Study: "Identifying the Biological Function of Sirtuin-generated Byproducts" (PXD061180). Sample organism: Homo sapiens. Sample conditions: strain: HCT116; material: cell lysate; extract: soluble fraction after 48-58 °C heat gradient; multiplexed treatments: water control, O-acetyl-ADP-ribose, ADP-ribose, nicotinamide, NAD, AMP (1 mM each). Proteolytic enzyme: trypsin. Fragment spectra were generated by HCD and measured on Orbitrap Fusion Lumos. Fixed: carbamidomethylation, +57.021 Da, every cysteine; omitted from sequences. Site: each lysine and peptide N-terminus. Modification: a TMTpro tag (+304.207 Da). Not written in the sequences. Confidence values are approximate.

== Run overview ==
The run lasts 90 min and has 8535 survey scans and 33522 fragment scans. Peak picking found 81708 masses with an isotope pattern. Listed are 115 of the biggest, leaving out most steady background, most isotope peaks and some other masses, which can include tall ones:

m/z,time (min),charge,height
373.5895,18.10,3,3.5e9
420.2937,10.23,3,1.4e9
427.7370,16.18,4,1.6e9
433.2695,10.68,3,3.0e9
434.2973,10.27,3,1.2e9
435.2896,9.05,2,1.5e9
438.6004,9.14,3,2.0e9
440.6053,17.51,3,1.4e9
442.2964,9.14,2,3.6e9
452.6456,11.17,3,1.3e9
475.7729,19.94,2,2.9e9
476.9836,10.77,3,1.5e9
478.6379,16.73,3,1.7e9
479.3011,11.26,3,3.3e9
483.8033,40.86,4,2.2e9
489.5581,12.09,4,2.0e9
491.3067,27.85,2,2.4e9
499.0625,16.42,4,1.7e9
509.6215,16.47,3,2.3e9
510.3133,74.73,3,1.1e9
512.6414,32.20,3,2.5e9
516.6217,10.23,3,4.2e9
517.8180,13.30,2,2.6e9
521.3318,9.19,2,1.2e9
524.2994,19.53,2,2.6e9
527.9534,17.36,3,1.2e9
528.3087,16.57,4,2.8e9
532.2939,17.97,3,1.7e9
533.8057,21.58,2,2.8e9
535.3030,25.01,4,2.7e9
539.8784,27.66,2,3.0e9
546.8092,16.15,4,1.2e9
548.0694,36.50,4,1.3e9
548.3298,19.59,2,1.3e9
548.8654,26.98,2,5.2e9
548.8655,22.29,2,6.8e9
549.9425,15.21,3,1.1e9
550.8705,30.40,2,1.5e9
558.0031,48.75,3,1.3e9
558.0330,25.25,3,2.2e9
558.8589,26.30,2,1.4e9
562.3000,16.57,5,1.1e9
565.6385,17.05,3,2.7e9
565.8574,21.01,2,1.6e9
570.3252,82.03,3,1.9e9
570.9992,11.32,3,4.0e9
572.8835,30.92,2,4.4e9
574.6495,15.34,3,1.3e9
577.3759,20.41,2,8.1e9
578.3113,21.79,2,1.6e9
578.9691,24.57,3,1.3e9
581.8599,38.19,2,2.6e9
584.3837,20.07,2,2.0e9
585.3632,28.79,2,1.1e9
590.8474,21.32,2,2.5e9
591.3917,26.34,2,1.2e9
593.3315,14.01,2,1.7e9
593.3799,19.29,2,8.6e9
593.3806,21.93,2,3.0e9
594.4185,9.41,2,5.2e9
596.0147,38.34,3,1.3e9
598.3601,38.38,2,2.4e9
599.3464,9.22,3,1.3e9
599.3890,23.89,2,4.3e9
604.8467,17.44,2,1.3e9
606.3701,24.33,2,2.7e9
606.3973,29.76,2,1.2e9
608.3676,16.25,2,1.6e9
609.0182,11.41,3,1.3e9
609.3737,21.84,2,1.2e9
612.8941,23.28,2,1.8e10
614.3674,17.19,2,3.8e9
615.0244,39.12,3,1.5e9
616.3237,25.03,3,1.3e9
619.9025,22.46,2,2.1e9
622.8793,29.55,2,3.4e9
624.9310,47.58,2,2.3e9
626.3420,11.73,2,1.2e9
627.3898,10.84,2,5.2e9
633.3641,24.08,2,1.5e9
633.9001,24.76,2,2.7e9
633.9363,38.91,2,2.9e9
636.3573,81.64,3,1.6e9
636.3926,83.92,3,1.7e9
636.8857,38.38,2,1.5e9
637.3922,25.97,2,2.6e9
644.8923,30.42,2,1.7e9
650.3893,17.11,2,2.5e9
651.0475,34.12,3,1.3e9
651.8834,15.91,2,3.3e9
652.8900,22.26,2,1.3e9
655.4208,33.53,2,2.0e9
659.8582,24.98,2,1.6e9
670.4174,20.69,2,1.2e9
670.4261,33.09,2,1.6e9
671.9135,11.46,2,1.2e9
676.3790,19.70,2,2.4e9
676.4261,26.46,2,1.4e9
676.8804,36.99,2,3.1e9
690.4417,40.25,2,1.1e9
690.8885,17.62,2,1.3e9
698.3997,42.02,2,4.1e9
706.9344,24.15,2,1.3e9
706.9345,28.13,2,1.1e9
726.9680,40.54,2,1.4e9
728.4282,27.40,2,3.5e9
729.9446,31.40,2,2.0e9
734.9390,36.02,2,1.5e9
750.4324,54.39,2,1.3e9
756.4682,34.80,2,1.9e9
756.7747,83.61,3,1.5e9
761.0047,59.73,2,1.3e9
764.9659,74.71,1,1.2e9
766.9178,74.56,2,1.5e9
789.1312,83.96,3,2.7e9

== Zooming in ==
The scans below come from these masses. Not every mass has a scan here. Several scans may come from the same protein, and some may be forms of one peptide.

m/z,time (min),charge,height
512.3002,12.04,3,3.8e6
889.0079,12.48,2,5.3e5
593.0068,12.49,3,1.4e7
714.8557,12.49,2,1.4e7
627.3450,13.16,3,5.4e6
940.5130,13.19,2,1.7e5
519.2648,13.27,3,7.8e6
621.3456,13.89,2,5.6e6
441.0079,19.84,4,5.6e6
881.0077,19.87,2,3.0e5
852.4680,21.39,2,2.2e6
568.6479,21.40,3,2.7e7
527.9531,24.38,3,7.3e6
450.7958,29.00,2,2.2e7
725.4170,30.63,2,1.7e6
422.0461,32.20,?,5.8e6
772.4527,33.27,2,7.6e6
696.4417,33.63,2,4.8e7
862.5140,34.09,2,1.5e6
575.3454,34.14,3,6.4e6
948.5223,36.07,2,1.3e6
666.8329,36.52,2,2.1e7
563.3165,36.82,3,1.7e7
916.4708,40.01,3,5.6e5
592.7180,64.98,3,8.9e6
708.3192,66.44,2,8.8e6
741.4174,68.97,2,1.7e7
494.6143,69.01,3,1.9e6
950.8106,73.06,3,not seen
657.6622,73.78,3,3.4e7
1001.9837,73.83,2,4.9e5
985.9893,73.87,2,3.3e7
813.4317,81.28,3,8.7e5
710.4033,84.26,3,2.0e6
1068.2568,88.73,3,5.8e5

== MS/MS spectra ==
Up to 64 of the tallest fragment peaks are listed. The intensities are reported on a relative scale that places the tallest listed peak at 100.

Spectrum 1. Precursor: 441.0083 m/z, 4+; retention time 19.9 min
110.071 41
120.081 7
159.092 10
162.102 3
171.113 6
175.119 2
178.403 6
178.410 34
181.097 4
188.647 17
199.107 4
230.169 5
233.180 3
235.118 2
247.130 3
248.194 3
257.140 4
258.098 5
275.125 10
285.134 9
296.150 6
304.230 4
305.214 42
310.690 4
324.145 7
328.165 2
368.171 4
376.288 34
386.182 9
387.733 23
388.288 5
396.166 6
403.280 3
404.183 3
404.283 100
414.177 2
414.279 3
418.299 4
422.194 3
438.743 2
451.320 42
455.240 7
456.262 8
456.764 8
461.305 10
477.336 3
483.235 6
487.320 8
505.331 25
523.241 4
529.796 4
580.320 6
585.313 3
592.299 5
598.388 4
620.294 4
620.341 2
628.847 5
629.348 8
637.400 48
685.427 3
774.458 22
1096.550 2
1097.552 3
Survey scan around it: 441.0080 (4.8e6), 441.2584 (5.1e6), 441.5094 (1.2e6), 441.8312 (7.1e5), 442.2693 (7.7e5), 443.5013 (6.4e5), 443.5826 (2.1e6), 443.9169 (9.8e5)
Assignments: 451.320 = y(1), 637.400 = y(2), 774.458 = y(3), 387.733 = y(3) 2+, 456.262 = y(4) 2+, 529.796 = y(5) 2+, 580.320 = y(6) 2+, 628.847 = y(7) 2+, 404.283 = b(1), 505.331 = b(2), 310.690 = y(2)-NH3 2+, 487.320 = b(2)-H2O, 685.427 = b(4)-H2O, 376.288 = a(1), 477.336 = a(2), 171.113 = internal TP-CO, 181.097 = internal TP-H2O, 199.107 = internal TP, 247.130 = internal HH-CO, 257.140 = internal FH-CO, 275.125 = internal HH, 285.134 = internal FH, 296.150 = internal HW-CO, 324.145 = internal HW, 368.171 = internal TFH-H2O, 386.182 = internal TFH, 422.194 = internal FHH, 483.235 = internal PTFH, 523.241 = internal TFHH, 620.294 = internal PTFHH, 110.071 = H immonium, 120.081 = F immonium, 159.092 = W immonium, 305.214 = cleaved tag, 456.764 = y(4) 2+ isotope
Ranking:
* VTPTFHHWK 0.99
Source protein: Sprouty-related, EVH1 domain-containing protein 1 (SPRED1, Q7Z699)

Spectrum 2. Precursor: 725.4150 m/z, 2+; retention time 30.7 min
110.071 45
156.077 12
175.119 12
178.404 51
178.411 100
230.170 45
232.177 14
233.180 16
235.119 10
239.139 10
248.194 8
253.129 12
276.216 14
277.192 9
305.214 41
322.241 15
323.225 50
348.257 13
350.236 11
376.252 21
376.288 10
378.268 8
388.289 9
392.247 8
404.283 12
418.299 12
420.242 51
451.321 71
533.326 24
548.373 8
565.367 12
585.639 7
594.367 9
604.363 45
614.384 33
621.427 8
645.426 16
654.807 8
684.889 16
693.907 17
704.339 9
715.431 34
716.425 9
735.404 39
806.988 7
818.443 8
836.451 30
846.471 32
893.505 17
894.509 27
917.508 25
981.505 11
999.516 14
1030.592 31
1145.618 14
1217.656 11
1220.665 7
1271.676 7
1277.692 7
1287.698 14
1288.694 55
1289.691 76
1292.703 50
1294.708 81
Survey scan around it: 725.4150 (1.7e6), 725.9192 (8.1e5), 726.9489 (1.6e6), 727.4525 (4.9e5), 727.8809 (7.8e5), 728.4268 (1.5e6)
Assignments: 451.321 = y(1), 614.384 = y(2), 715.431 = y(3), 846.471 = y(4), 917.508 = y(5), 1030.592 = y(6), 420.242 = b(1), 533.326 = b(2), 604.363 = b(3), 735.404 = b(4), 836.451 = b(5), 999.516 = b(6), 818.443 = b(5)-H2O, 981.505 = b(6)-H2O, 392.247 = a(1), 305.214 = cleaved tag
Ranking:
* DLAMTYK 0.99
Source protein: Nuclear distribution protein nudE homolog 1 (NDE1, Q9NXR1)

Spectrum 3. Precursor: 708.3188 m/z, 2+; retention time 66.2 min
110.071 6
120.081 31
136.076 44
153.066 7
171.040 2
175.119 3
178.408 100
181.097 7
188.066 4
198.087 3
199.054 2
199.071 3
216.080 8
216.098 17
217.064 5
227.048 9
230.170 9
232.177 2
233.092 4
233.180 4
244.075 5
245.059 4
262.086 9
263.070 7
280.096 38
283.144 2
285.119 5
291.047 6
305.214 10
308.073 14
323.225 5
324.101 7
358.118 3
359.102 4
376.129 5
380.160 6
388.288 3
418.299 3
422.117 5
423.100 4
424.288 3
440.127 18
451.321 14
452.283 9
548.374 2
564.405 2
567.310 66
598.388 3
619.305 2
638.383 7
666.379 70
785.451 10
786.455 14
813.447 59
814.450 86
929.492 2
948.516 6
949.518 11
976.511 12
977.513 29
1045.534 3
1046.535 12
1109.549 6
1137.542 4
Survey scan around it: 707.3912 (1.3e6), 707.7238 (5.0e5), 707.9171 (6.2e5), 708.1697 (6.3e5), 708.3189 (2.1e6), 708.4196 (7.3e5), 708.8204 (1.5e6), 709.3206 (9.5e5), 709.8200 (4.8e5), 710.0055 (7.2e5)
Assignments: 280.096 = y(2), 440.127 = y(3), 452.283 = b(1), 567.310 = b(2), 666.379 = b(3), 813.447 = b(4), 976.511 = b(5), 216.098 = y(2)-CH4SO, 262.086 = y(2)-H2O, 263.070 = y(2)-NH3, 376.129 = y(3)-CH4SO, 422.117 = y(3)-H2O, 423.100 = y(3)-NH3, 424.288 = a(1), 638.383 = a(3), 785.451 = a(4), 948.516 = a(5), 308.073 = internal CM(+15.99), 324.101 = internal YC, 120.081 = F immonium, 136.076 = Y immonium, 305.214 = cleaved tag
Ranking:
* FDVFYCM(+15.99)N 0.99
Source protein: Cysteine--tRNA ligase, cytoplasmic (CARS1, P49589)

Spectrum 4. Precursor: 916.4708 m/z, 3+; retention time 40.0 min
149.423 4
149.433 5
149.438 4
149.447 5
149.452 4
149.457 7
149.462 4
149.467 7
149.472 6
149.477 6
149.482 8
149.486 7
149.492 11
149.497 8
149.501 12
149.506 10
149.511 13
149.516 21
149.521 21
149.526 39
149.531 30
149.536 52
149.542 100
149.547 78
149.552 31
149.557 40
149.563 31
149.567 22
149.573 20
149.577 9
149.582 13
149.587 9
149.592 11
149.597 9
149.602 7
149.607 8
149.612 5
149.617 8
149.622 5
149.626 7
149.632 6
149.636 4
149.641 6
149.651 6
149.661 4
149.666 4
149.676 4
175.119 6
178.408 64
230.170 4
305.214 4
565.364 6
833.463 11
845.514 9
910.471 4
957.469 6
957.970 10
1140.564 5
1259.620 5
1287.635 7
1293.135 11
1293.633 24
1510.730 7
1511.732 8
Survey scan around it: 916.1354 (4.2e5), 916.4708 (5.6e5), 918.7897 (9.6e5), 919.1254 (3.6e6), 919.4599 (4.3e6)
Assignments: 175.119 = y(1), 833.463 = y(7), 1510.730 = y(13), 957.469 = b(13) 2+, 910.471 = p-NH3 3+, 305.214 = cleaved tag, 957.970 = b(13) 2+ isotope, 1511.732 = y(13) isotope
Ranking:
* YLQEQNRPYSSQDVFGNLQR as its M+1 isotope 0.35
Source protein: Homologous-pairing protein 2 homolog (PSMC3IP, Q9P2W1), if the peptide is right

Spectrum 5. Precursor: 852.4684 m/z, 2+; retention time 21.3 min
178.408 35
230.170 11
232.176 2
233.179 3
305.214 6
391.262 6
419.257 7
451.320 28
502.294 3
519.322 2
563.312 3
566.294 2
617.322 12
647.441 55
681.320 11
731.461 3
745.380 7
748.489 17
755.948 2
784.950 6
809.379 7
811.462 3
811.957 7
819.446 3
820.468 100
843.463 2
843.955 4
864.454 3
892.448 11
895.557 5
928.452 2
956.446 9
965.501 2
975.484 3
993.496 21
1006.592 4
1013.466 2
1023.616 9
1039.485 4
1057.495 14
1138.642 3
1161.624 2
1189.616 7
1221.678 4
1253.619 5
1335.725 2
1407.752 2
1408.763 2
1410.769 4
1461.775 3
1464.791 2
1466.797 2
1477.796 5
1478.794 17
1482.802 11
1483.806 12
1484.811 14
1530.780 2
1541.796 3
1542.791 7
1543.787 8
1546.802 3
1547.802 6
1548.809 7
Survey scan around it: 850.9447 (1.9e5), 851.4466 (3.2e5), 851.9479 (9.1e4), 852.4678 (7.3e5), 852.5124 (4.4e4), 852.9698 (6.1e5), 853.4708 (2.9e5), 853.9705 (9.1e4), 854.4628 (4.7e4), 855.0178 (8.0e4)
Assignments: 451.320 = y(1), 647.441 = y(3), 748.489 = y(4), 895.557 = y(5), 1023.616 = y(6), 1138.642 = y(7), 419.257 = b(1), 566.294 = b(2), 681.320 = b(3), 809.379 = b(4), 956.446 = b(5), 1057.495 = b(6), 1253.619 = b(8), 731.461 = y(4)-NH3, 1006.592 = y(6)-NH3, 1221.678 = y(8)-CH4SO, 502.294 = b(2)-CH4SO, 617.322 = b(3)-CH4SO, 745.380 = b(4)-CH4SO, 892.448 = b(5)-CH4SO, 993.496 = b(6)-CH4SO, 1039.485 = b(6)-H2O, 1189.616 = b(8)-CH4SO, 391.262 = a(1), 928.452 = a(5), 820.468 = p-CH4SO 2+, 843.463 = p-H2O 2+, 843.955 = p-NH3 2+, 305.214 = cleaved tag
Ranking:
* NM(+15.99)DQFTPVK 0.99
Source protein: F-actin-capping protein subunit alpha-1 (CAPZA1, P52907)

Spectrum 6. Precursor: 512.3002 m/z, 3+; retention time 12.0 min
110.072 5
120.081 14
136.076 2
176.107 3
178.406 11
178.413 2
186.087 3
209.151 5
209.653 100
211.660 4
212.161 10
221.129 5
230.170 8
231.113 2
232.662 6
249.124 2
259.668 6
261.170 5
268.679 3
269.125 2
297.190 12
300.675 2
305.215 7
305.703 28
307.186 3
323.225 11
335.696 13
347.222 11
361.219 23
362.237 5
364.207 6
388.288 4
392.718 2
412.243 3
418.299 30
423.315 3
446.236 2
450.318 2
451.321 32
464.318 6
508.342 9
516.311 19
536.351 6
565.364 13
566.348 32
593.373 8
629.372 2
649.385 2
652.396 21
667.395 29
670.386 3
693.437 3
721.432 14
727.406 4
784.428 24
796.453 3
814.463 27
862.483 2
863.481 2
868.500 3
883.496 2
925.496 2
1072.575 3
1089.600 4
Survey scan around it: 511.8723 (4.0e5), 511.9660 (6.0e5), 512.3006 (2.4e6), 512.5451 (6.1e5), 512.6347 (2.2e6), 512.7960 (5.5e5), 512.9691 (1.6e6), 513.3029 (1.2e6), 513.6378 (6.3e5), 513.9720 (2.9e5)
Assignments: 451.321 = y(1), 508.342 = y(2), 565.364 = y(3), 652.396 = y(4), 362.237 = b(1), 516.311 = b(3), 670.386 = b(5), 727.406 = b(6), 784.428 = b(7), 883.496 = b(8), 269.125 = internal GPGG, 305.215 = cleaved tag
Ranking:
* GPGPGGGVSGGK 0.99
Source protein: Arf-GAP domain and FG repeat-containing protein 2 (AGFG2, O95081)

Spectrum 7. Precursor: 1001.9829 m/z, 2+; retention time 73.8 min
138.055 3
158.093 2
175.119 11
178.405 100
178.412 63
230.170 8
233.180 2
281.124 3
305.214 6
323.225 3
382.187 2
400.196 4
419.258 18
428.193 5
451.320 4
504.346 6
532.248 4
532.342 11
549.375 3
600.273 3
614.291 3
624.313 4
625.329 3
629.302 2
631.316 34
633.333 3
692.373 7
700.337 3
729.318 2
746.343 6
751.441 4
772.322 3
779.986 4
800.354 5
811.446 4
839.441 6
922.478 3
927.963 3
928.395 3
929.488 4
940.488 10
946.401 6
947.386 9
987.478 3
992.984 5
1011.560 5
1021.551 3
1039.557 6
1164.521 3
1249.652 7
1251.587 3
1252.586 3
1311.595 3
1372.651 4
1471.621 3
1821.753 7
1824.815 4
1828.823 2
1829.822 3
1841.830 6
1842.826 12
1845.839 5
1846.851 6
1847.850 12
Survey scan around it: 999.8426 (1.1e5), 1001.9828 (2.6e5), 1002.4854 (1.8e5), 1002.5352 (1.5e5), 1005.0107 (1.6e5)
Assignments: 175.119 = y(1), 532.248 = y(5), 631.316 = y(6), 746.343 = y(7), 1164.521 = y(10), 1311.595 = y(11), 1471.621 = y(12), 419.258 = b(1), 532.342 = b(2), 692.373 = b(3), 839.441 = b(4), 940.488 = b(5), 1039.557 = b(6), 1372.651 = b(8), 158.093 = y(1)-NH3, 400.196 = y(3)-H2O, 614.291 = y(6)-NH3, 729.318 = y(7)-NH3, 946.401 = y(8)-H2O, 947.386 = y(8)-NH3, 922.478 = b(5)-H2O, 1021.551 = b(6)-H2O, 504.346 = a(2), 811.446 = a(4), 1011.560 = a(6), 992.984 = p-H2O 2+, 305.214 = cleaved tag
Ranking:
* NICFTVW(+31.99)DVGGQDR 0.90
Source protein: ADP-ribosylation factor 4 (ARF4, P18085)

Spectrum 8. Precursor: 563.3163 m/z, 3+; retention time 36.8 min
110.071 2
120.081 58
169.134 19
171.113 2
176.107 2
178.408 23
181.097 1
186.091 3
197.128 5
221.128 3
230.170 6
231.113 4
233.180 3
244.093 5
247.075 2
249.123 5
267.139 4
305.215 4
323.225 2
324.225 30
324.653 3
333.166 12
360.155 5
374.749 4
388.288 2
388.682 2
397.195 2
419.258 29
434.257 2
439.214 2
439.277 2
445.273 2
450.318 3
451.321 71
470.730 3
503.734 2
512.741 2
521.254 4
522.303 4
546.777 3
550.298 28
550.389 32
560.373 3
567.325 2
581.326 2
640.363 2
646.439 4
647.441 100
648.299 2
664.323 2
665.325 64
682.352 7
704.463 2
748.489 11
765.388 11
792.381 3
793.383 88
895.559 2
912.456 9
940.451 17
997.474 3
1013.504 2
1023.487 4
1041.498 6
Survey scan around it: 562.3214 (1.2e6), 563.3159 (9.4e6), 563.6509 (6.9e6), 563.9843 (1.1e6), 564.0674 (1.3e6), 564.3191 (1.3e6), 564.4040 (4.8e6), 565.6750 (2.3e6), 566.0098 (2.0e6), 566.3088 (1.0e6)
Relative to scan 5, this peptide measures about 16.00 Da lighter. Shared peaks include scan 5's b(1), y(1), y(3), y(4) and y(5). Shifted by that mass: scan 5's b(2) to 550.298, b(3) to 665.325, b(4) to 793.383, b(5) to 940.451, b(6) to 1041.498.
Assignments: 451.321 = y(1), 550.389 = y(2), 647.441 = y(3), 324.225 = y(3) 2+, 748.489 = y(4), 374.749 = y(4) 2+, 895.559 = y(5), 419.258 = b(1), 550.298 = b(2), 665.325 = b(3), 793.383 = b(4), 940.451 = b(5), 1041.498 = b(6), 439.277 = y(5)-H2O 2+, 648.299 = b(3)-NH3, 1023.487 = b(6)-H2O, 522.303 = a(2), 765.388 = a(4), 912.456 = a(5), 1013.504 = a(6), 169.134 = internal PV-CO, 197.128 = internal PV, 221.128 = internal FT-CO, 231.113 = internal FT-H2O, 244.093 = internal DQ, 247.075 = internal MD, 249.123 = internal FT, 120.081 = F immonium, 305.215 = cleaved tag
Ranking:
* NMDQFTPVK 0.99
Source protein: F-actin-capping protein subunit alpha-1 (CAPZA1, P52907)

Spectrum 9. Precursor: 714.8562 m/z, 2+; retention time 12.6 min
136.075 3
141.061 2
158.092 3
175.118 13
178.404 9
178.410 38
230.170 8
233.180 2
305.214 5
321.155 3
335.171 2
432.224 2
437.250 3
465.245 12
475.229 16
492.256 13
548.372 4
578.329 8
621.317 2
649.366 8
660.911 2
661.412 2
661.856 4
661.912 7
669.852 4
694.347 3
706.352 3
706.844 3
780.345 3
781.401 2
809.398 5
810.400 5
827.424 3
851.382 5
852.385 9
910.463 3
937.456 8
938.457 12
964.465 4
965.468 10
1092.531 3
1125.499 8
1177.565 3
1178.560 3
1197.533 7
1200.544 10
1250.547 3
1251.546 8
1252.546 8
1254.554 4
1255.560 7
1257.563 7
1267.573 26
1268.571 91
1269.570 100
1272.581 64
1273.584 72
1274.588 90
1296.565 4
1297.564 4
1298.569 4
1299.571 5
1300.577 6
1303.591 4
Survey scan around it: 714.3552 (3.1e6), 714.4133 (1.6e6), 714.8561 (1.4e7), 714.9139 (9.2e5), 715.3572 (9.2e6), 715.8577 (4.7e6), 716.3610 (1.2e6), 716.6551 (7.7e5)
Assignments: 175.118 = y(1), 492.256 = y(4), 780.345 = y(6), 851.382 = y(7), 964.465 = y(8), 465.245 = b(1), 578.329 = b(2), 649.366 = b(3), 809.398 = b(4), 937.456 = b(5), 158.092 = y(1)-NH3, 321.155 = y(2)-NH3, 475.229 = y(4)-NH3, 437.250 = a(1), 781.401 = a(4), 136.075 = Y immonium, 305.214 = cleaved tag, 810.400 = b(4) isotope
Ranking:
* CIACQPGYR 0.90
Source protein: Latent-transforming growth factor beta-binding protein 3 (LTBP3, Q9NS15)

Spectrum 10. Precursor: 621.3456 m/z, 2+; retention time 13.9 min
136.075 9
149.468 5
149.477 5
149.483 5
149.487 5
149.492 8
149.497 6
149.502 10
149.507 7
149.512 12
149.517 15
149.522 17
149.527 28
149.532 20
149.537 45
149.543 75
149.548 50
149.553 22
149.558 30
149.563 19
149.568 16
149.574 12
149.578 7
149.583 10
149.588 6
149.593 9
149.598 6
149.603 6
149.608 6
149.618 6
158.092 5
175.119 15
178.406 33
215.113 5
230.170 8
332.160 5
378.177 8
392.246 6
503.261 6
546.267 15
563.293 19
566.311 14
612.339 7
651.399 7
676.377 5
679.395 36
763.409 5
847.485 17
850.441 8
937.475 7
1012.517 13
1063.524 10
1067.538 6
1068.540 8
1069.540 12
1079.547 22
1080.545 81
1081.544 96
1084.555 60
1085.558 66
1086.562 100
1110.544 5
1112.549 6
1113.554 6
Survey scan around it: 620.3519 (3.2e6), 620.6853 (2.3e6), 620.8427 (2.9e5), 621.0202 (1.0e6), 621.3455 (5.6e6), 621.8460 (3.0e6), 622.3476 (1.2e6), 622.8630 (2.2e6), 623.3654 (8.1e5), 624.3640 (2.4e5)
Assignments: 175.119 = y(1), 563.293 = y(5), 676.377 = y(6), 763.409 = y(7), 850.441 = y(8), 392.246 = b(1), 566.311 = b(3), 679.395 = b(4), 847.485 = b(6), 158.092 = y(1)-NH3, 215.113 = y(2)-NH3, 378.177 = y(3)-NH3, 546.267 = y(5)-NH3, 651.399 = a(4), 612.339 = p-H2O 2+, 136.075 = Y immonium
Ranking:
* SSSLPAYGR 0.90
Source protein: Dematin (DMTN, Q08495)

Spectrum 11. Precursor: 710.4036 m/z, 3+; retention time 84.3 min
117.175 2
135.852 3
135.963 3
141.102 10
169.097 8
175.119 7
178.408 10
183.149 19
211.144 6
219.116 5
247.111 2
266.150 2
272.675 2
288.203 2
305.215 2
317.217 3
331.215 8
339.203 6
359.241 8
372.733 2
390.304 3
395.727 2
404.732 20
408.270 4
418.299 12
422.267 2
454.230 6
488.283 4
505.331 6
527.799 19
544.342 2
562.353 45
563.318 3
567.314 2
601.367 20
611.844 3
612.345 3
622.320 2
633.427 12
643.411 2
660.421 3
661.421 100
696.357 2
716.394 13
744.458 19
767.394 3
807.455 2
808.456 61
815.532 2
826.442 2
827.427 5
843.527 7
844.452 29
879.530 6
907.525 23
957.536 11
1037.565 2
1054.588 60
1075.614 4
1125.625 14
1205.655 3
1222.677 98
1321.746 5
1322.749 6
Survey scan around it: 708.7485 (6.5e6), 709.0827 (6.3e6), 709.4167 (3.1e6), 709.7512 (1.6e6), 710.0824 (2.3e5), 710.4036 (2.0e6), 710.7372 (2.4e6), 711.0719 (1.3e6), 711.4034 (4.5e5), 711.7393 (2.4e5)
Assignments: 175.119 = y(1), 288.203 = y(2), 359.241 = y(3), 488.283 = y(4), 601.367 = y(5), 716.394 = y(6), 844.452 = y(7), 957.536 = y(8), 1054.588 = y(9), 527.799 = y(9) 2+, 1125.625 = y(10), 563.318 = y(10) 2+, 1222.677 = y(11), 611.844 = y(11) 2+, 1321.746 = y(12), 418.299 = b(1), 505.331 = b(2), 562.353 = b(3), 661.421 = b(4), 808.456 = b(5), 907.525 = b(6), 1075.614 = b(8), 826.442 = y(7)-H2O, 827.427 = y(7)-NH3, 1037.565 = y(9)-NH3, 1205.655 = y(11)-NH3, 544.342 = b(3)-H2O, 643.411 = b(4)-H2O, 744.458 = b(5)-CH4SO, 843.527 = b(6)-CH4SO, 390.304 = a(1), 633.427 = a(4), 879.530 = a(6), 141.102 = internal PA-CO, 169.097 = internal PA, 183.149 = internal PI-CO, 211.144 = internal PI, 219.116 = internal VM(+15.99)-CO, 247.111 = internal VM(+15.99), 266.150 = internal PAP, 339.203 = internal PIQ, 454.230 = internal PIQD, 567.314 = internal PIQDL, 622.320 = internal PAPIQD, 696.357 = internal PIQDLE, 305.215 = cleaved tag, 612.345 = y(11) 2+ isotope, 1322.749 = y(12) isotope
Ranking:
* LSGVM(+15.99)VPAPIQDLEALR 0.99
Source protein: Ataxin-10 (ATXN10, Q9UBB4)

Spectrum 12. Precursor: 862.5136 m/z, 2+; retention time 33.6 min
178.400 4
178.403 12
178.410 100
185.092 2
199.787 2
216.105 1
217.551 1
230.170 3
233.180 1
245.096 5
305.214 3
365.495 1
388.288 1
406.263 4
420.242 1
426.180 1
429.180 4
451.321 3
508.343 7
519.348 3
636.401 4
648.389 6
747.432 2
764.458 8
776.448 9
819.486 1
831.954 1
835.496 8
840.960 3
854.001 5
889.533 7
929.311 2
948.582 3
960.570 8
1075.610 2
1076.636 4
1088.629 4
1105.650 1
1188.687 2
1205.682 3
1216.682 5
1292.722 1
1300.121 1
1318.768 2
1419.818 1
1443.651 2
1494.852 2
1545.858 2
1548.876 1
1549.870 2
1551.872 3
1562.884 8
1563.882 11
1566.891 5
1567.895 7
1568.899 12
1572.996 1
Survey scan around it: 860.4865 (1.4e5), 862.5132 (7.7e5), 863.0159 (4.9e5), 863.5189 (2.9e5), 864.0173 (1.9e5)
Assignments: 451.321 = y(1), 508.343 = y(2), 636.401 = y(3), 764.458 = y(4), 835.496 = y(5), 948.582 = y(6), 1076.636 = y(7), 1205.682 = y(8), 1318.768 = y(9), 406.263 = b(1), 519.348 = b(2), 648.389 = b(3), 776.448 = b(4), 889.533 = b(5), 960.570 = b(6), 1088.629 = b(7), 1216.682 = b(8), 747.432 = y(4)-NH3, 1188.687 = a(8), 854.001 = p-NH3 2+, 305.214 = cleaved tag
Ranking:
* TLEQLAQQGK 0.99
Source protein: Homologous-pairing protein 2 homolog (PSMC3IP, Q9P2W1)

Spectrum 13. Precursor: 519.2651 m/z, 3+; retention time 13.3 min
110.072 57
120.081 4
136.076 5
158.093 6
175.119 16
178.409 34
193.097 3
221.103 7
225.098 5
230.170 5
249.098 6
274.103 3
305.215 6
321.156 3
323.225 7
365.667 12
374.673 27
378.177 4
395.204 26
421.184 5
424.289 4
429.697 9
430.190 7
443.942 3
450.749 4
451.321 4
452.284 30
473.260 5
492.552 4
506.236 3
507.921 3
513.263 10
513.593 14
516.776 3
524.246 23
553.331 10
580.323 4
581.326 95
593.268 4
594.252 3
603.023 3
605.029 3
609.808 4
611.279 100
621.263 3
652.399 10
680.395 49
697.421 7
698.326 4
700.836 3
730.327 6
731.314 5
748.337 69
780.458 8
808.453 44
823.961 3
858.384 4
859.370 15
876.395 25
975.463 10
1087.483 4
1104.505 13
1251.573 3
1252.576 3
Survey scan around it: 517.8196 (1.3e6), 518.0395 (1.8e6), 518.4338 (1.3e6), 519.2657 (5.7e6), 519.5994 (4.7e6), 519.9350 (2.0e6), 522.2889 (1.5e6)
Assignments: 175.119 = y(1), 395.204 = y(3), 524.246 = y(4), 611.279 = y(5), 748.337 = y(6), 374.673 = y(6) 2+, 876.395 = y(7), 975.463 = y(8), 1104.505 = y(9), 452.284 = b(1), 581.326 = b(2), 680.395 = b(3), 808.453 = b(4), 473.260 = b(5) 2+, 516.776 = b(6) 2+, 609.808 = b(8) 2+, 158.093 = y(1)-NH3, 321.156 = y(2)-NH3, 378.177 = y(3)-NH3, 506.236 = y(4)-H2O, 593.268 = y(5)-H2O, 594.252 = y(5)-NH3, 730.327 = y(6)-H2O, 731.314 = y(6)-NH3, 365.667 = y(6)-H2O 2+, 858.384 = y(7)-H2O, 859.370 = y(7)-NH3, 429.697 = y(7)-H2O 2+, 430.190 = y(7)-NH3 2+, 1087.483 = y(9)-NH3, 424.289 = a(1), 553.331 = a(2), 652.399 = a(3), 780.458 = a(4), 513.263 = p-H2O 3+, 513.593 = p-NH3 3+, 225.098 = internal HS, 274.103 = internal SEG, 110.072 = H immonium, 120.081 = F immonium, 136.076 = Y immonium, 305.215 = cleaved tag
Ranking:
* FEVQHSEGYR 0.99
Source protein: Nuclear distribution protein nudE homolog 1 (NDE1, Q9NXR1)

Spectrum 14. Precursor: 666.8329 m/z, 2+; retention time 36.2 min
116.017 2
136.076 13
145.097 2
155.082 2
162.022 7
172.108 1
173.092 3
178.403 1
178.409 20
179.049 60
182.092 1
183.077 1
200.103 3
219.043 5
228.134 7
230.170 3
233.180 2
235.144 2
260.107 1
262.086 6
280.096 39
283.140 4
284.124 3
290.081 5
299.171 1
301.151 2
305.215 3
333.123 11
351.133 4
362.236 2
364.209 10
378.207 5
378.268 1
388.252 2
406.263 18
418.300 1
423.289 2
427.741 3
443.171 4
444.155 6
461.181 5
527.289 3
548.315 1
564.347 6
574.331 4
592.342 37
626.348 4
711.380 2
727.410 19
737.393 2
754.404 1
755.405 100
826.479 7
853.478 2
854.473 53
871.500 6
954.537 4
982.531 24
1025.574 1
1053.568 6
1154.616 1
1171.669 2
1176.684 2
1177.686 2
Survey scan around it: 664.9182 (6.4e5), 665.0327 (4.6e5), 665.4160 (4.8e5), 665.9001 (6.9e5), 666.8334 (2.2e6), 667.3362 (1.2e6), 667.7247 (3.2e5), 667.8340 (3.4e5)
Assignments: 179.049 = y(1), 280.096 = y(2), 351.133 = y(3), 406.263 = b(1), 592.342 = b(2), 755.405 = b(3), 854.473 = b(4), 982.531 = b(5), 1053.568 = b(6), 1154.616 = b(7), 262.086 = y(2)-H2O, 333.123 = y(3)-H2O, 461.181 = y(4)-H2O, 574.331 = b(2)-H2O, 737.393 = b(3)-H2O, 378.268 = a(1), 564.347 = a(2), 727.410 = a(3), 826.479 = a(4), 954.537 = a(5), 1025.574 = a(6), 145.097 = internal AT-CO, 155.082 = internal AT-H2O, 172.108 = internal QA-CO, 173.092 = internal AT, 200.103 = internal QA, 228.134 = internal VQ, 283.140 = internal QAT-H2O, 299.171 = internal VQA, 301.151 = internal QAT, 136.076 = Y immonium, 305.215 = cleaved tag
Ranking:
* TWYVQATC 0.99
Source protein: ADP-ribosylation factor 4 (ARF4, P18085) (or a close relative)

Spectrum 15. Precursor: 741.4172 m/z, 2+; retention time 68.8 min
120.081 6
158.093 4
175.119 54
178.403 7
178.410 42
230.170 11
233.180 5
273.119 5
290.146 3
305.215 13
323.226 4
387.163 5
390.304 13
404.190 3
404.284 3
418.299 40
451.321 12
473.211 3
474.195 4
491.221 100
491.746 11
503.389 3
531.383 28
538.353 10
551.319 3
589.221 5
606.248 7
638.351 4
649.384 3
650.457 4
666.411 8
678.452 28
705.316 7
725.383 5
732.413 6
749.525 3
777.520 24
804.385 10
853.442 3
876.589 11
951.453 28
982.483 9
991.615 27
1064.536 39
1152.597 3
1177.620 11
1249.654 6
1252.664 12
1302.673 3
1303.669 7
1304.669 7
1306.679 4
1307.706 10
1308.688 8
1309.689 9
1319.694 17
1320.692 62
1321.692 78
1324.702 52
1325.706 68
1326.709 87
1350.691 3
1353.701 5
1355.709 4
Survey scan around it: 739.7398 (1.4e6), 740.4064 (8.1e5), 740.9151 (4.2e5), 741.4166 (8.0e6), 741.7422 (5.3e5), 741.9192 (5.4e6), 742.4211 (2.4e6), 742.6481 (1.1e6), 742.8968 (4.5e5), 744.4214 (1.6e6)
Assignments: 175.119 = y(1), 290.146 = y(2), 404.190 = y(3), 491.221 = y(4), 606.248 = y(5), 705.316 = y(6), 804.385 = y(7), 951.453 = y(8), 1064.536 = y(9), 418.299 = b(1), 531.383 = b(2), 678.452 = b(3), 777.520 = b(4), 876.589 = b(5), 991.615 = b(6), 1307.706 = b(9), 158.093 = y(1)-NH3, 273.119 = y(2)-NH3, 387.163 = y(3)-NH3, 473.211 = y(4)-H2O, 474.195 = y(4)-NH3, 589.221 = y(5)-NH3, 390.304 = a(1), 503.389 = a(2), 650.457 = a(3), 749.525 = a(4), 732.413 = p-H2O 2+, 120.081 = F immonium, 305.215 = cleaved tag
Ranking:
* LIFVVDSNDR 0.99
Source protein: ADP-ribosylation factor 4 (ARF4, P18085) (or a close relative)

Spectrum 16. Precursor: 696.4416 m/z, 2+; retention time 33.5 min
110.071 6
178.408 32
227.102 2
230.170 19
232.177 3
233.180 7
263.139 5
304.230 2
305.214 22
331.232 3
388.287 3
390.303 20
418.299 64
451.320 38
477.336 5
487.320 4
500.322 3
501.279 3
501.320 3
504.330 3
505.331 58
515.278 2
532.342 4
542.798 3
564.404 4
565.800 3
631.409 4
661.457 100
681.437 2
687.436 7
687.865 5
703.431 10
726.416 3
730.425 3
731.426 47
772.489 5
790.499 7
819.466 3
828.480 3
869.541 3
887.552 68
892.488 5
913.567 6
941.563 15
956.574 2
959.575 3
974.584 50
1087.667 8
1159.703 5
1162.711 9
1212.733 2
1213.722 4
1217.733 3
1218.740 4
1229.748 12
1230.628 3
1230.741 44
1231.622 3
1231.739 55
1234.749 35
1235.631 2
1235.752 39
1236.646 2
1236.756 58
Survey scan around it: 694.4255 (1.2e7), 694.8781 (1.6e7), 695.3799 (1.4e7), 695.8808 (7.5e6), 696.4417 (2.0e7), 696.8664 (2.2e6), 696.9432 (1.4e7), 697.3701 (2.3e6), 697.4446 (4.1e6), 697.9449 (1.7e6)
Assignments: 451.320 = y(1), 564.404 = y(2), 661.457 = y(3), 790.499 = y(4), 887.552 = y(5), 974.584 = y(6), 418.299 = b(1), 505.331 = b(2), 731.426 = b(4), 828.480 = b(5), 941.563 = b(6), 772.489 = y(4)-H2O, 869.541 = y(5)-H2O, 956.574 = y(6)-H2O, 487.320 = b(2)-H2O, 390.303 = a(1), 477.336 = a(2), 703.431 = a(4), 913.567 = a(6), 687.436 = p-H2O 2+, 227.102 = internal PE, 305.214 = cleaved tag
Ranking:
* LSPEPLK 0.99
Source protein: F-actin-uncapping protein LRRC16A (CARMIL1, Q5VZK9)

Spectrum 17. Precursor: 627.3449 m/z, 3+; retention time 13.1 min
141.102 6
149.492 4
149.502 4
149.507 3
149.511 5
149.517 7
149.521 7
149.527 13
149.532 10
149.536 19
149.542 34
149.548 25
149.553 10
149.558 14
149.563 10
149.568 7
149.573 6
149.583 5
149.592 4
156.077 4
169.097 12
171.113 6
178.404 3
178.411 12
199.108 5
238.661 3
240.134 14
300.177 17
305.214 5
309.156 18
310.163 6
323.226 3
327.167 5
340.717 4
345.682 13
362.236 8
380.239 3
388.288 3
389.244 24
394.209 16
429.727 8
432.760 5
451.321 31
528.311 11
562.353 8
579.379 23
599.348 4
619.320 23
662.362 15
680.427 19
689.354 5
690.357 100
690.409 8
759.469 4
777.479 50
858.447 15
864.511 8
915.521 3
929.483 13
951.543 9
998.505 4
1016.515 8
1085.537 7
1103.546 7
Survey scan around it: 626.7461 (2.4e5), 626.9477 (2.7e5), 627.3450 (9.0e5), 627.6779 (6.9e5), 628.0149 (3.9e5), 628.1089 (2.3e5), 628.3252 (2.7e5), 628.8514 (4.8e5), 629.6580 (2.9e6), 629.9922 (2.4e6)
Assignments: 451.321 = y(1), 579.379 = y(2), 680.427 = y(3), 340.717 = y(3) 2+, 777.479 = y(4), 389.244 = y(4) 2+, 864.511 = y(5), 432.760 = y(5) 2+, 951.543 = y(6), 362.236 = b(1), 619.320 = b(3), 690.357 = b(4), 858.447 = b(6), 929.483 = b(7), 1016.515 = b(8), 1103.546 = b(9), 562.353 = y(2)-NH3, 759.469 = y(4)-H2O, 380.239 = y(4)-H2O 2+, 998.505 = b(8)-H2O, 1085.537 = b(9)-H2O, 662.362 = a(4), 141.102 = internal AP-CO, 169.097 = internal AP, 171.113 = internal PT-CO, 199.108 = internal PT, 240.134 = internal APA, 309.156 = internal PTQ-H2O, 327.167 = internal PTQ, 305.214 = cleaved tag
Ranking:
* GPCAPAASSPTQK 0.99
Source protein: Beta/gamma crystallin domain-containing protein 2 (CRYBG2, Q8N1P7)

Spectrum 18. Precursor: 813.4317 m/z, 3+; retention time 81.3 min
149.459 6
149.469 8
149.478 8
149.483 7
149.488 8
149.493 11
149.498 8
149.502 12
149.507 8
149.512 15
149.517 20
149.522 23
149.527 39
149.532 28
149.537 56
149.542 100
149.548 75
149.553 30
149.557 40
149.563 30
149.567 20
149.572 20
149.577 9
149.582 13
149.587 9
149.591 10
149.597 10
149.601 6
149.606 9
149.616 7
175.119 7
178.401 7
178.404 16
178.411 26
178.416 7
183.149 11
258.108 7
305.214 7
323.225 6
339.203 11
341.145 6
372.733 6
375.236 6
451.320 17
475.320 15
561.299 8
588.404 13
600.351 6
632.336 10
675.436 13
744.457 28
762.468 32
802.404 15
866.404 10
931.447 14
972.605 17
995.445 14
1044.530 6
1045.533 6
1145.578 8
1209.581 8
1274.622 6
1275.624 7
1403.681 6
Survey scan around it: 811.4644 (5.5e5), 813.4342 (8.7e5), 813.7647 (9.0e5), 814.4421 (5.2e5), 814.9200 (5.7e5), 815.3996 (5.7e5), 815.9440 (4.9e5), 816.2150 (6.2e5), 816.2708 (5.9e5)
Assignments: 175.119 = y(1), 375.236 = y(3), 561.299 = y(5), 632.336 = y(6), 866.404 = y(8), 995.445 = y(9), 1209.581 = y(11), 475.320 = b(2), 588.404 = b(3), 675.436 = b(4), 762.468 = b(5), 972.605 = b(7), 802.404 = y(8)-CH4SO, 931.447 = y(9)-CH4SO, 1044.530 = y(10)-CH4SO, 1145.578 = y(11)-CH4SO, 1274.622 = y(12)-CH4SO, 744.457 = b(5)-H2O, 305.214 = cleaved tag, 1045.533 = y(10)-CH4SO isotope, 1275.624 = y(12)-CH4SO isotope
Ranking:
* GLLSSPIQETLESM(+15.99)AGEVTR 0.99
Source protein: F-actin-uncapping protein LRRC16A (CARMIL1, Q5VZK9)

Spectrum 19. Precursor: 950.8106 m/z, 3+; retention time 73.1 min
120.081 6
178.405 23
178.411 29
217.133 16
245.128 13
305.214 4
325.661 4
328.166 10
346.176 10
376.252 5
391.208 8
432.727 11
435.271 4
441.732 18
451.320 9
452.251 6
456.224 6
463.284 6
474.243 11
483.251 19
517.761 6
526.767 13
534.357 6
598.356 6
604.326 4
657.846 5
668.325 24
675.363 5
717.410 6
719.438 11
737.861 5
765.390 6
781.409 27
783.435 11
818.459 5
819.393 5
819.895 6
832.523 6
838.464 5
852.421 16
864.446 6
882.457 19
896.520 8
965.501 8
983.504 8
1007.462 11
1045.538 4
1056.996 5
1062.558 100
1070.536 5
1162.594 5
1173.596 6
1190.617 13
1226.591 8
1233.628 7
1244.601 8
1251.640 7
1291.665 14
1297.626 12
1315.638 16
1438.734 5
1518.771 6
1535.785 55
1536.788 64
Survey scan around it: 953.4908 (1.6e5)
Assignments: 435.271 = y(3), 765.390 = y(6), 852.421 = y(7), 965.501 = y(8), 1062.558 = y(9), 1190.617 = y(10), 1291.665 = y(11), 1438.734 = y(12), 1535.785 = y(13), 452.251 = b(1), 668.325 = b(3), 781.409 = b(4), 882.457 = b(5), 983.504 = b(6), 1070.536 = b(7), 1244.601 = b(9), 1315.638 = b(10), 1045.538 = y(9)-NH3, 1173.596 = y(10)-NH3, 1518.771 = y(13)-NH3, 604.326 = b(3)-CH4SO, 717.410 = b(4)-CH4SO, 818.459 = b(5)-CH4SO, 864.446 = b(5)-H2O, 1226.591 = b(9)-H2O, 1251.640 = b(10)-CH4SO, 1297.626 = b(10)-H2O, 217.133 = internal PF-CO, 245.128 = internal PF, 328.166 = internal PFT-H2O, 346.176 = internal PFT, 120.081 = F immonium, 305.214 = cleaved tag, 1536.788 = y(13) isotope
Ranking:
* M(+15.99)SEITTSSSAPFTQPLSSNEIFR 0.99
Source protein: DNA-directed RNA polymerase III subunit RPC3 (POLR3C, Q9BUI4)

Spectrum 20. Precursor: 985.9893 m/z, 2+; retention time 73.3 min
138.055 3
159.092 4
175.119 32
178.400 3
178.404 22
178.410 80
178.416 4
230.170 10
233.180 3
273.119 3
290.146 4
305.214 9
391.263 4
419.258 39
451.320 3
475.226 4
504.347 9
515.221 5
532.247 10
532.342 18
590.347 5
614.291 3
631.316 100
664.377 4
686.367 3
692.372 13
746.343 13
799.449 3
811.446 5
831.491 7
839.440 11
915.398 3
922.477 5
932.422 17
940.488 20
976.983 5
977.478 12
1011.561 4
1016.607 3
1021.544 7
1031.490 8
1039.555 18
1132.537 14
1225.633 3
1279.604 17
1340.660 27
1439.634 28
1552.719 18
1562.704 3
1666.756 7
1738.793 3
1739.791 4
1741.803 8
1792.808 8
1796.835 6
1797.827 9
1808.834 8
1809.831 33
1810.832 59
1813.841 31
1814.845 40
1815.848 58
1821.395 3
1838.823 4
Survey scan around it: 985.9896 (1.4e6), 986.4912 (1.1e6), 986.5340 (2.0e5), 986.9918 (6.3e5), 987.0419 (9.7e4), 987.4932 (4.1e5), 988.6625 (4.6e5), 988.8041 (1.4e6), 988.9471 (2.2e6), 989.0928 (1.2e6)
Relative to scan 7, this peptide measures about 31.99 Da lighter. Shared peaks include that scan's b(3), b(4), b(5), b(6), y(1), y(5), y(6) and y(7). Shifted by that mass: scan 7's b(8) to 1340.660, y(10) to 1132.537, y(11) to 1279.604, y(12) to 1439.634.
Assignments: 175.119 = y(1), 290.146 = y(2), 475.226 = y(4), 532.247 = y(5), 631.316 = y(6), 746.343 = y(7), 932.422 = y(8), 1031.490 = y(9), 1132.537 = y(10), 1279.604 = y(11), 1439.634 = y(12), 1552.719 = y(13), 419.258 = b(1), 532.342 = b(2), 692.372 = b(3), 839.440 = b(4), 940.488 = b(5), 1039.555 = b(6), 1225.633 = b(7), 1340.660 = b(8), 273.119 = y(2)-NH3, 515.221 = y(5)-NH3, 614.291 = y(6)-NH3, 915.398 = y(8)-NH3, 922.477 = b(5)-H2O, 1021.544 = b(6)-H2O, 391.263 = a(1), 504.347 = a(2), 664.377 = a(3), 811.446 = a(4), 1011.561 = a(6), 976.983 = p-H2O 2+, 977.478 = p-NH3 2+, 159.092 = W immonium, 305.214 = cleaved tag
Ranking:
* NICFTVWDVGGQDR 0.99
Source protein: ADP-ribosylation factor 4 (ARF4, P18085)

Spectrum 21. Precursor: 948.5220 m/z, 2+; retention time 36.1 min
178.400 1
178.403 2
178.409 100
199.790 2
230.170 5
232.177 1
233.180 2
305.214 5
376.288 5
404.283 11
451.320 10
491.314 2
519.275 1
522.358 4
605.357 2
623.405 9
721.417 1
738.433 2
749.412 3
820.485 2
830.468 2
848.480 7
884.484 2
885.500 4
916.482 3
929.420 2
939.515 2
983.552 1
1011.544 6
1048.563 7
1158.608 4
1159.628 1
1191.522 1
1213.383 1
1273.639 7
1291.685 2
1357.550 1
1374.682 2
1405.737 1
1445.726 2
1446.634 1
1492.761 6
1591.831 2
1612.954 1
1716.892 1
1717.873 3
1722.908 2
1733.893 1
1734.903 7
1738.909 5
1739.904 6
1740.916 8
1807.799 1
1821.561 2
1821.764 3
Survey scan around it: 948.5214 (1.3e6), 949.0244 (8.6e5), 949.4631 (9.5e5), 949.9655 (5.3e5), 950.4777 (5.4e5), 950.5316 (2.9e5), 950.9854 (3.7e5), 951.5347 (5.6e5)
Assignments: 451.320 = y(1), 522.358 = y(2), 623.405 = y(3), 738.433 = y(4), 885.500 = y(5), 1048.563 = y(6), 1291.685 = y(9), 1405.737 = y(10), 1492.761 = y(11), 404.283 = b(1), 491.314 = b(2), 605.357 = b(3), 749.412 = b(5), 848.480 = b(6), 1011.544 = b(7), 1158.608 = b(8), 1273.639 = b(9), 1374.682 = b(10), 1445.726 = b(11), 830.468 = b(6)-H2O, 376.288 = a(1), 721.417 = a(5), 820.485 = a(6), 983.552 = a(7), 939.515 = p-H2O 2+, 305.214 = cleaved tag
Ranking:
* VSNGSVYFDTAK 0.99
Source protein: Cysteine--tRNA ligase, cytoplasmic (CARS1, P49589)

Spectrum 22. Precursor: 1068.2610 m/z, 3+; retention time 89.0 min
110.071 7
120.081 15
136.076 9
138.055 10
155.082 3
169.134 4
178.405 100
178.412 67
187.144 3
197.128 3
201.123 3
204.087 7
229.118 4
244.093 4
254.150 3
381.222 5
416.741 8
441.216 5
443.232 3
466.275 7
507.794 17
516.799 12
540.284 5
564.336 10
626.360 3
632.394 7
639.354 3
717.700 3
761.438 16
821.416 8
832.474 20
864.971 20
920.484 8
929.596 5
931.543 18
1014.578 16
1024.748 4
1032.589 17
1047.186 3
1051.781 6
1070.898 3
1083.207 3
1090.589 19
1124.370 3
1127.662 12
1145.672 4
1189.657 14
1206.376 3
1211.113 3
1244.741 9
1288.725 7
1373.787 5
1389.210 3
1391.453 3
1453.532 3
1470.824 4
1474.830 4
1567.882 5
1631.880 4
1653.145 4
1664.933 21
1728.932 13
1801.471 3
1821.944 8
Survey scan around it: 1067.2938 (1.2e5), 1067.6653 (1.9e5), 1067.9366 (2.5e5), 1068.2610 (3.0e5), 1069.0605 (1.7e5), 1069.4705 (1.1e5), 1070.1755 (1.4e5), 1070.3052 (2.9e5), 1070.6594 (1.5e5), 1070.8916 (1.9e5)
Assignments: 821.416 = y(7), 920.484 = y(8), 1090.589 = y(10), 1189.657 = y(11), 1288.725 = y(12), 1631.880 = y(15), 1728.932 = y(16), 864.971 = y(16) 2+, 632.394 = b(3), 761.438 = b(4), 832.474 = b(5), 931.543 = b(6), 1032.589 = b(7), 1145.672 = b(8), 1244.741 = b(9), 1373.787 = b(10), 1474.830 = b(11), 1470.824 = y(14)-CH4SO, 1567.882 = y(15)-CH4SO, 1664.933 = y(16)-CH4SO, 1014.578 = b(7)-H2O, 1127.662 = b(8)-H2O, 441.216 = internal PPM(+15.99)V, 443.232 = internal PM(+15.99)VV, 540.284 = internal PPM(+15.99)VV, 639.354 = internal PPM(+15.99)VVV, 136.076 = Y immonium
Ranking:
* EVVEAVTIVETPPM(+15.99)VVVGIVGYVETPR 0.99
Source protein: Large ribosomal subunit protein uL3 (RPL3, P39023)

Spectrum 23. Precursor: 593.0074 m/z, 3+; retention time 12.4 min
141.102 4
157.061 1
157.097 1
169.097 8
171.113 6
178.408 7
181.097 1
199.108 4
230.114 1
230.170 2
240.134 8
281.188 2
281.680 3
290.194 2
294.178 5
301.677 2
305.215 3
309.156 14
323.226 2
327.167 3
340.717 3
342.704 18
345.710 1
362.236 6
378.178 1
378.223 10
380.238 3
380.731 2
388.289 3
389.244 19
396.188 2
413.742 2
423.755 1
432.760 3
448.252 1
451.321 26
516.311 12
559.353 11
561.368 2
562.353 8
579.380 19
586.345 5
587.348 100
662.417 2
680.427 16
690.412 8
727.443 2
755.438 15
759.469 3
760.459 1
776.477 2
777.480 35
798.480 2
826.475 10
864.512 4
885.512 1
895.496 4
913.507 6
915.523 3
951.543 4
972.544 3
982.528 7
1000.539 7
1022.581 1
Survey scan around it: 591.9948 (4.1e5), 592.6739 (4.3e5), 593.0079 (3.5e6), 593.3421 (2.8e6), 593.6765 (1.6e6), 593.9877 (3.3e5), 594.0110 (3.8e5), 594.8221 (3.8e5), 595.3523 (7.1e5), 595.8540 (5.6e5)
Assignments: 451.321 = y(1), 579.380 = y(2), 290.194 = y(2) 2+, 680.427 = y(3), 340.717 = y(3) 2+, 777.480 = y(4), 389.244 = y(4) 2+, 864.512 = y(5), 432.760 = y(5) 2+, 951.543 = y(6), 1022.581 = y(7), 362.236 = b(1), 516.311 = b(3), 587.348 = b(4), 755.438 = b(6), 826.475 = b(7), 913.507 = b(8), 1000.539 = b(9), 561.368 = y(2)-H2O, 562.353 = y(2)-NH3, 281.680 = y(2)-NH3 2+, 662.417 = y(3)-H2O, 759.469 = y(4)-H2O, 760.459 = y(4)-NH3, 380.238 = y(4)-H2O 2+, 380.731 = y(4)-NH3 2+, 423.755 = y(5)-H2O 2+, 895.496 = b(8)-H2O, 982.528 = b(9)-H2O, 559.353 = a(4), 727.443 = a(6), 798.480 = a(7), 885.512 = a(8), 972.544 = a(9), 141.102 = internal AP-CO, 169.097 = internal AP, 171.113 = internal PT-CO, 181.097 = internal PT-H2O, 199.108 = internal PT, 230.114 = internal TQ, 240.134 = internal APA, 309.156 = internal PTQ-H2O, 327.167 = internal PTQ, 305.215 = cleaved tag
Ranking:
* GPGAPAASSPTQK 0.99
Source protein: Beta/gamma crystallin domain-containing protein 2 (CRYBG2, Q8N1P7)

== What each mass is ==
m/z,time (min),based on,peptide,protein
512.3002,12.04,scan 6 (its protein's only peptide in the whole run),GPGPGGGVSGGK,AGFG2 (rests on one peptide)
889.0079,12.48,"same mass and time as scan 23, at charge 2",GPGAPAASSPTQK,CRYBG2
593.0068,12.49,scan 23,GPGAPAASSPTQK,CRYBG2
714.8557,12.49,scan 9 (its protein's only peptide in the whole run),CIACQPGYR,LTBP3 (rests on one peptide)
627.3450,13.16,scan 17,GPCAPAASSPTQK,CRYBG2
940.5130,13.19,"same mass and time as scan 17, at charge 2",GPCAPAASSPTQK,CRYBG2
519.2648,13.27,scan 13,FEVQHSEGYR,NDE1
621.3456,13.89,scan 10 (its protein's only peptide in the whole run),SSSLPAYGR,DMTN (rests on one peptide)
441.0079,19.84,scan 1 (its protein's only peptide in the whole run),VTPTFHHWK,SPRED1 (rests on one peptide)
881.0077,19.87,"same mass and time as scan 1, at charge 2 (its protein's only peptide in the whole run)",VTPTFHHWK,SPRED1 (rests on one peptide)
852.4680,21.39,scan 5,NM(+15.99)DQFTPVK,CAPZA1
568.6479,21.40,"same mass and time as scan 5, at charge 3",NM(+15.99)DQFTPVK,CAPZA1
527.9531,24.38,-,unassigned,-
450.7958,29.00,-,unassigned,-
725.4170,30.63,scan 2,DLAMTYK,NDE1
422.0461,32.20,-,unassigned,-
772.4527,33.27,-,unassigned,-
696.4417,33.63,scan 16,LSPEPLK,CARMIL1
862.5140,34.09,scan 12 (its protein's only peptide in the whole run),TLEQLAQQGK,PSMC3IP (rests on one peptide)
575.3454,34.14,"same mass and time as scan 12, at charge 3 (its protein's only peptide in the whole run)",TLEQLAQQGK,PSMC3IP (rests on one peptide)
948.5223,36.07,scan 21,VSNGSVYFDTAK,CARS1
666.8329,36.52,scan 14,TWYVQATC,ARF4 (or a close relative)
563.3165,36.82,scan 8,NMDQFTPVK,CAPZA1
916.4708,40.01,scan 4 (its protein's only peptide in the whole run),YLQEQNRPYSSQDVFGNLQR as its M+1 isotope (only a guess),"PSMC3IP, if the peptide is right (rests on one peptide)"
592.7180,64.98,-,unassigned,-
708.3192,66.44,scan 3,FDVFYCM(+15.99)N,CARS1
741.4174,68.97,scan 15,LIFVVDSNDR,ARF4 (or a close relative)
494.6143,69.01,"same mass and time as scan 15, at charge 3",LIFVVDSNDR,ARF4 (or a close relative)
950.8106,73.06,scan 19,M(+15.99)SEITTSSSAPFTQPLSSNEIFR,POLR3C
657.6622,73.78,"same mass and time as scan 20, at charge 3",NICFTVWDVGGQDR,ARF4
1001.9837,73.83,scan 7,NICFTVW(+31.99)DVGGQDR,ARF4
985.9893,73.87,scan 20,NICFTVWDVGGQDR,ARF4
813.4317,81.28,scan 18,GLLSSPIQETLESM(+15.99)AGEVTR,CARMIL1
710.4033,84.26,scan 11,LSGVM(+15.99)VPAPIQDLEALR,ATXN10
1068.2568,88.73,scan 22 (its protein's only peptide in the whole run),EVVEAVTIVETPPM(+15.99)VVVGIVGYVETPR,RPL3 (rests on one peptide)

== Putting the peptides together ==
- Scans 2 and 13: 2 peptides of Nuclear distribution protein nudE homolog 1 (NDE1, Q9NXR1). These scans cover residues 20-26 and 82-91 of its 335 residues.
- Scans 3 and 21: 2 peptides of Cysteine--tRNA ligase, cytoplasmic (CARS1, P49589). These scans cover residues 87-94 and 263-274 of its 748 residues.
- Scans 7, 14, 15 and 20: 3 peptides of ADP-ribosylation factor 4 (ARF4, P18085). These scans cover residues 60-73, 88-97 and 152-159 of its 180 residues. 2 of the peptides could also come from a close relative.
- Scans 16 and 18: 2 peptides of F-actin-uncapping protein LRRC16A (CARMIL1, Q5VZK9). These scans cover residues 436-442 and 750-769 of its 1371 residues.
- Scans 17 and 23: 2 peptides of Beta/gamma crystallin domain-containing protein 2 (CRYBG2, Q8N1P7). These scans cover residues 500-512 and 602-614 of its 1661 residues.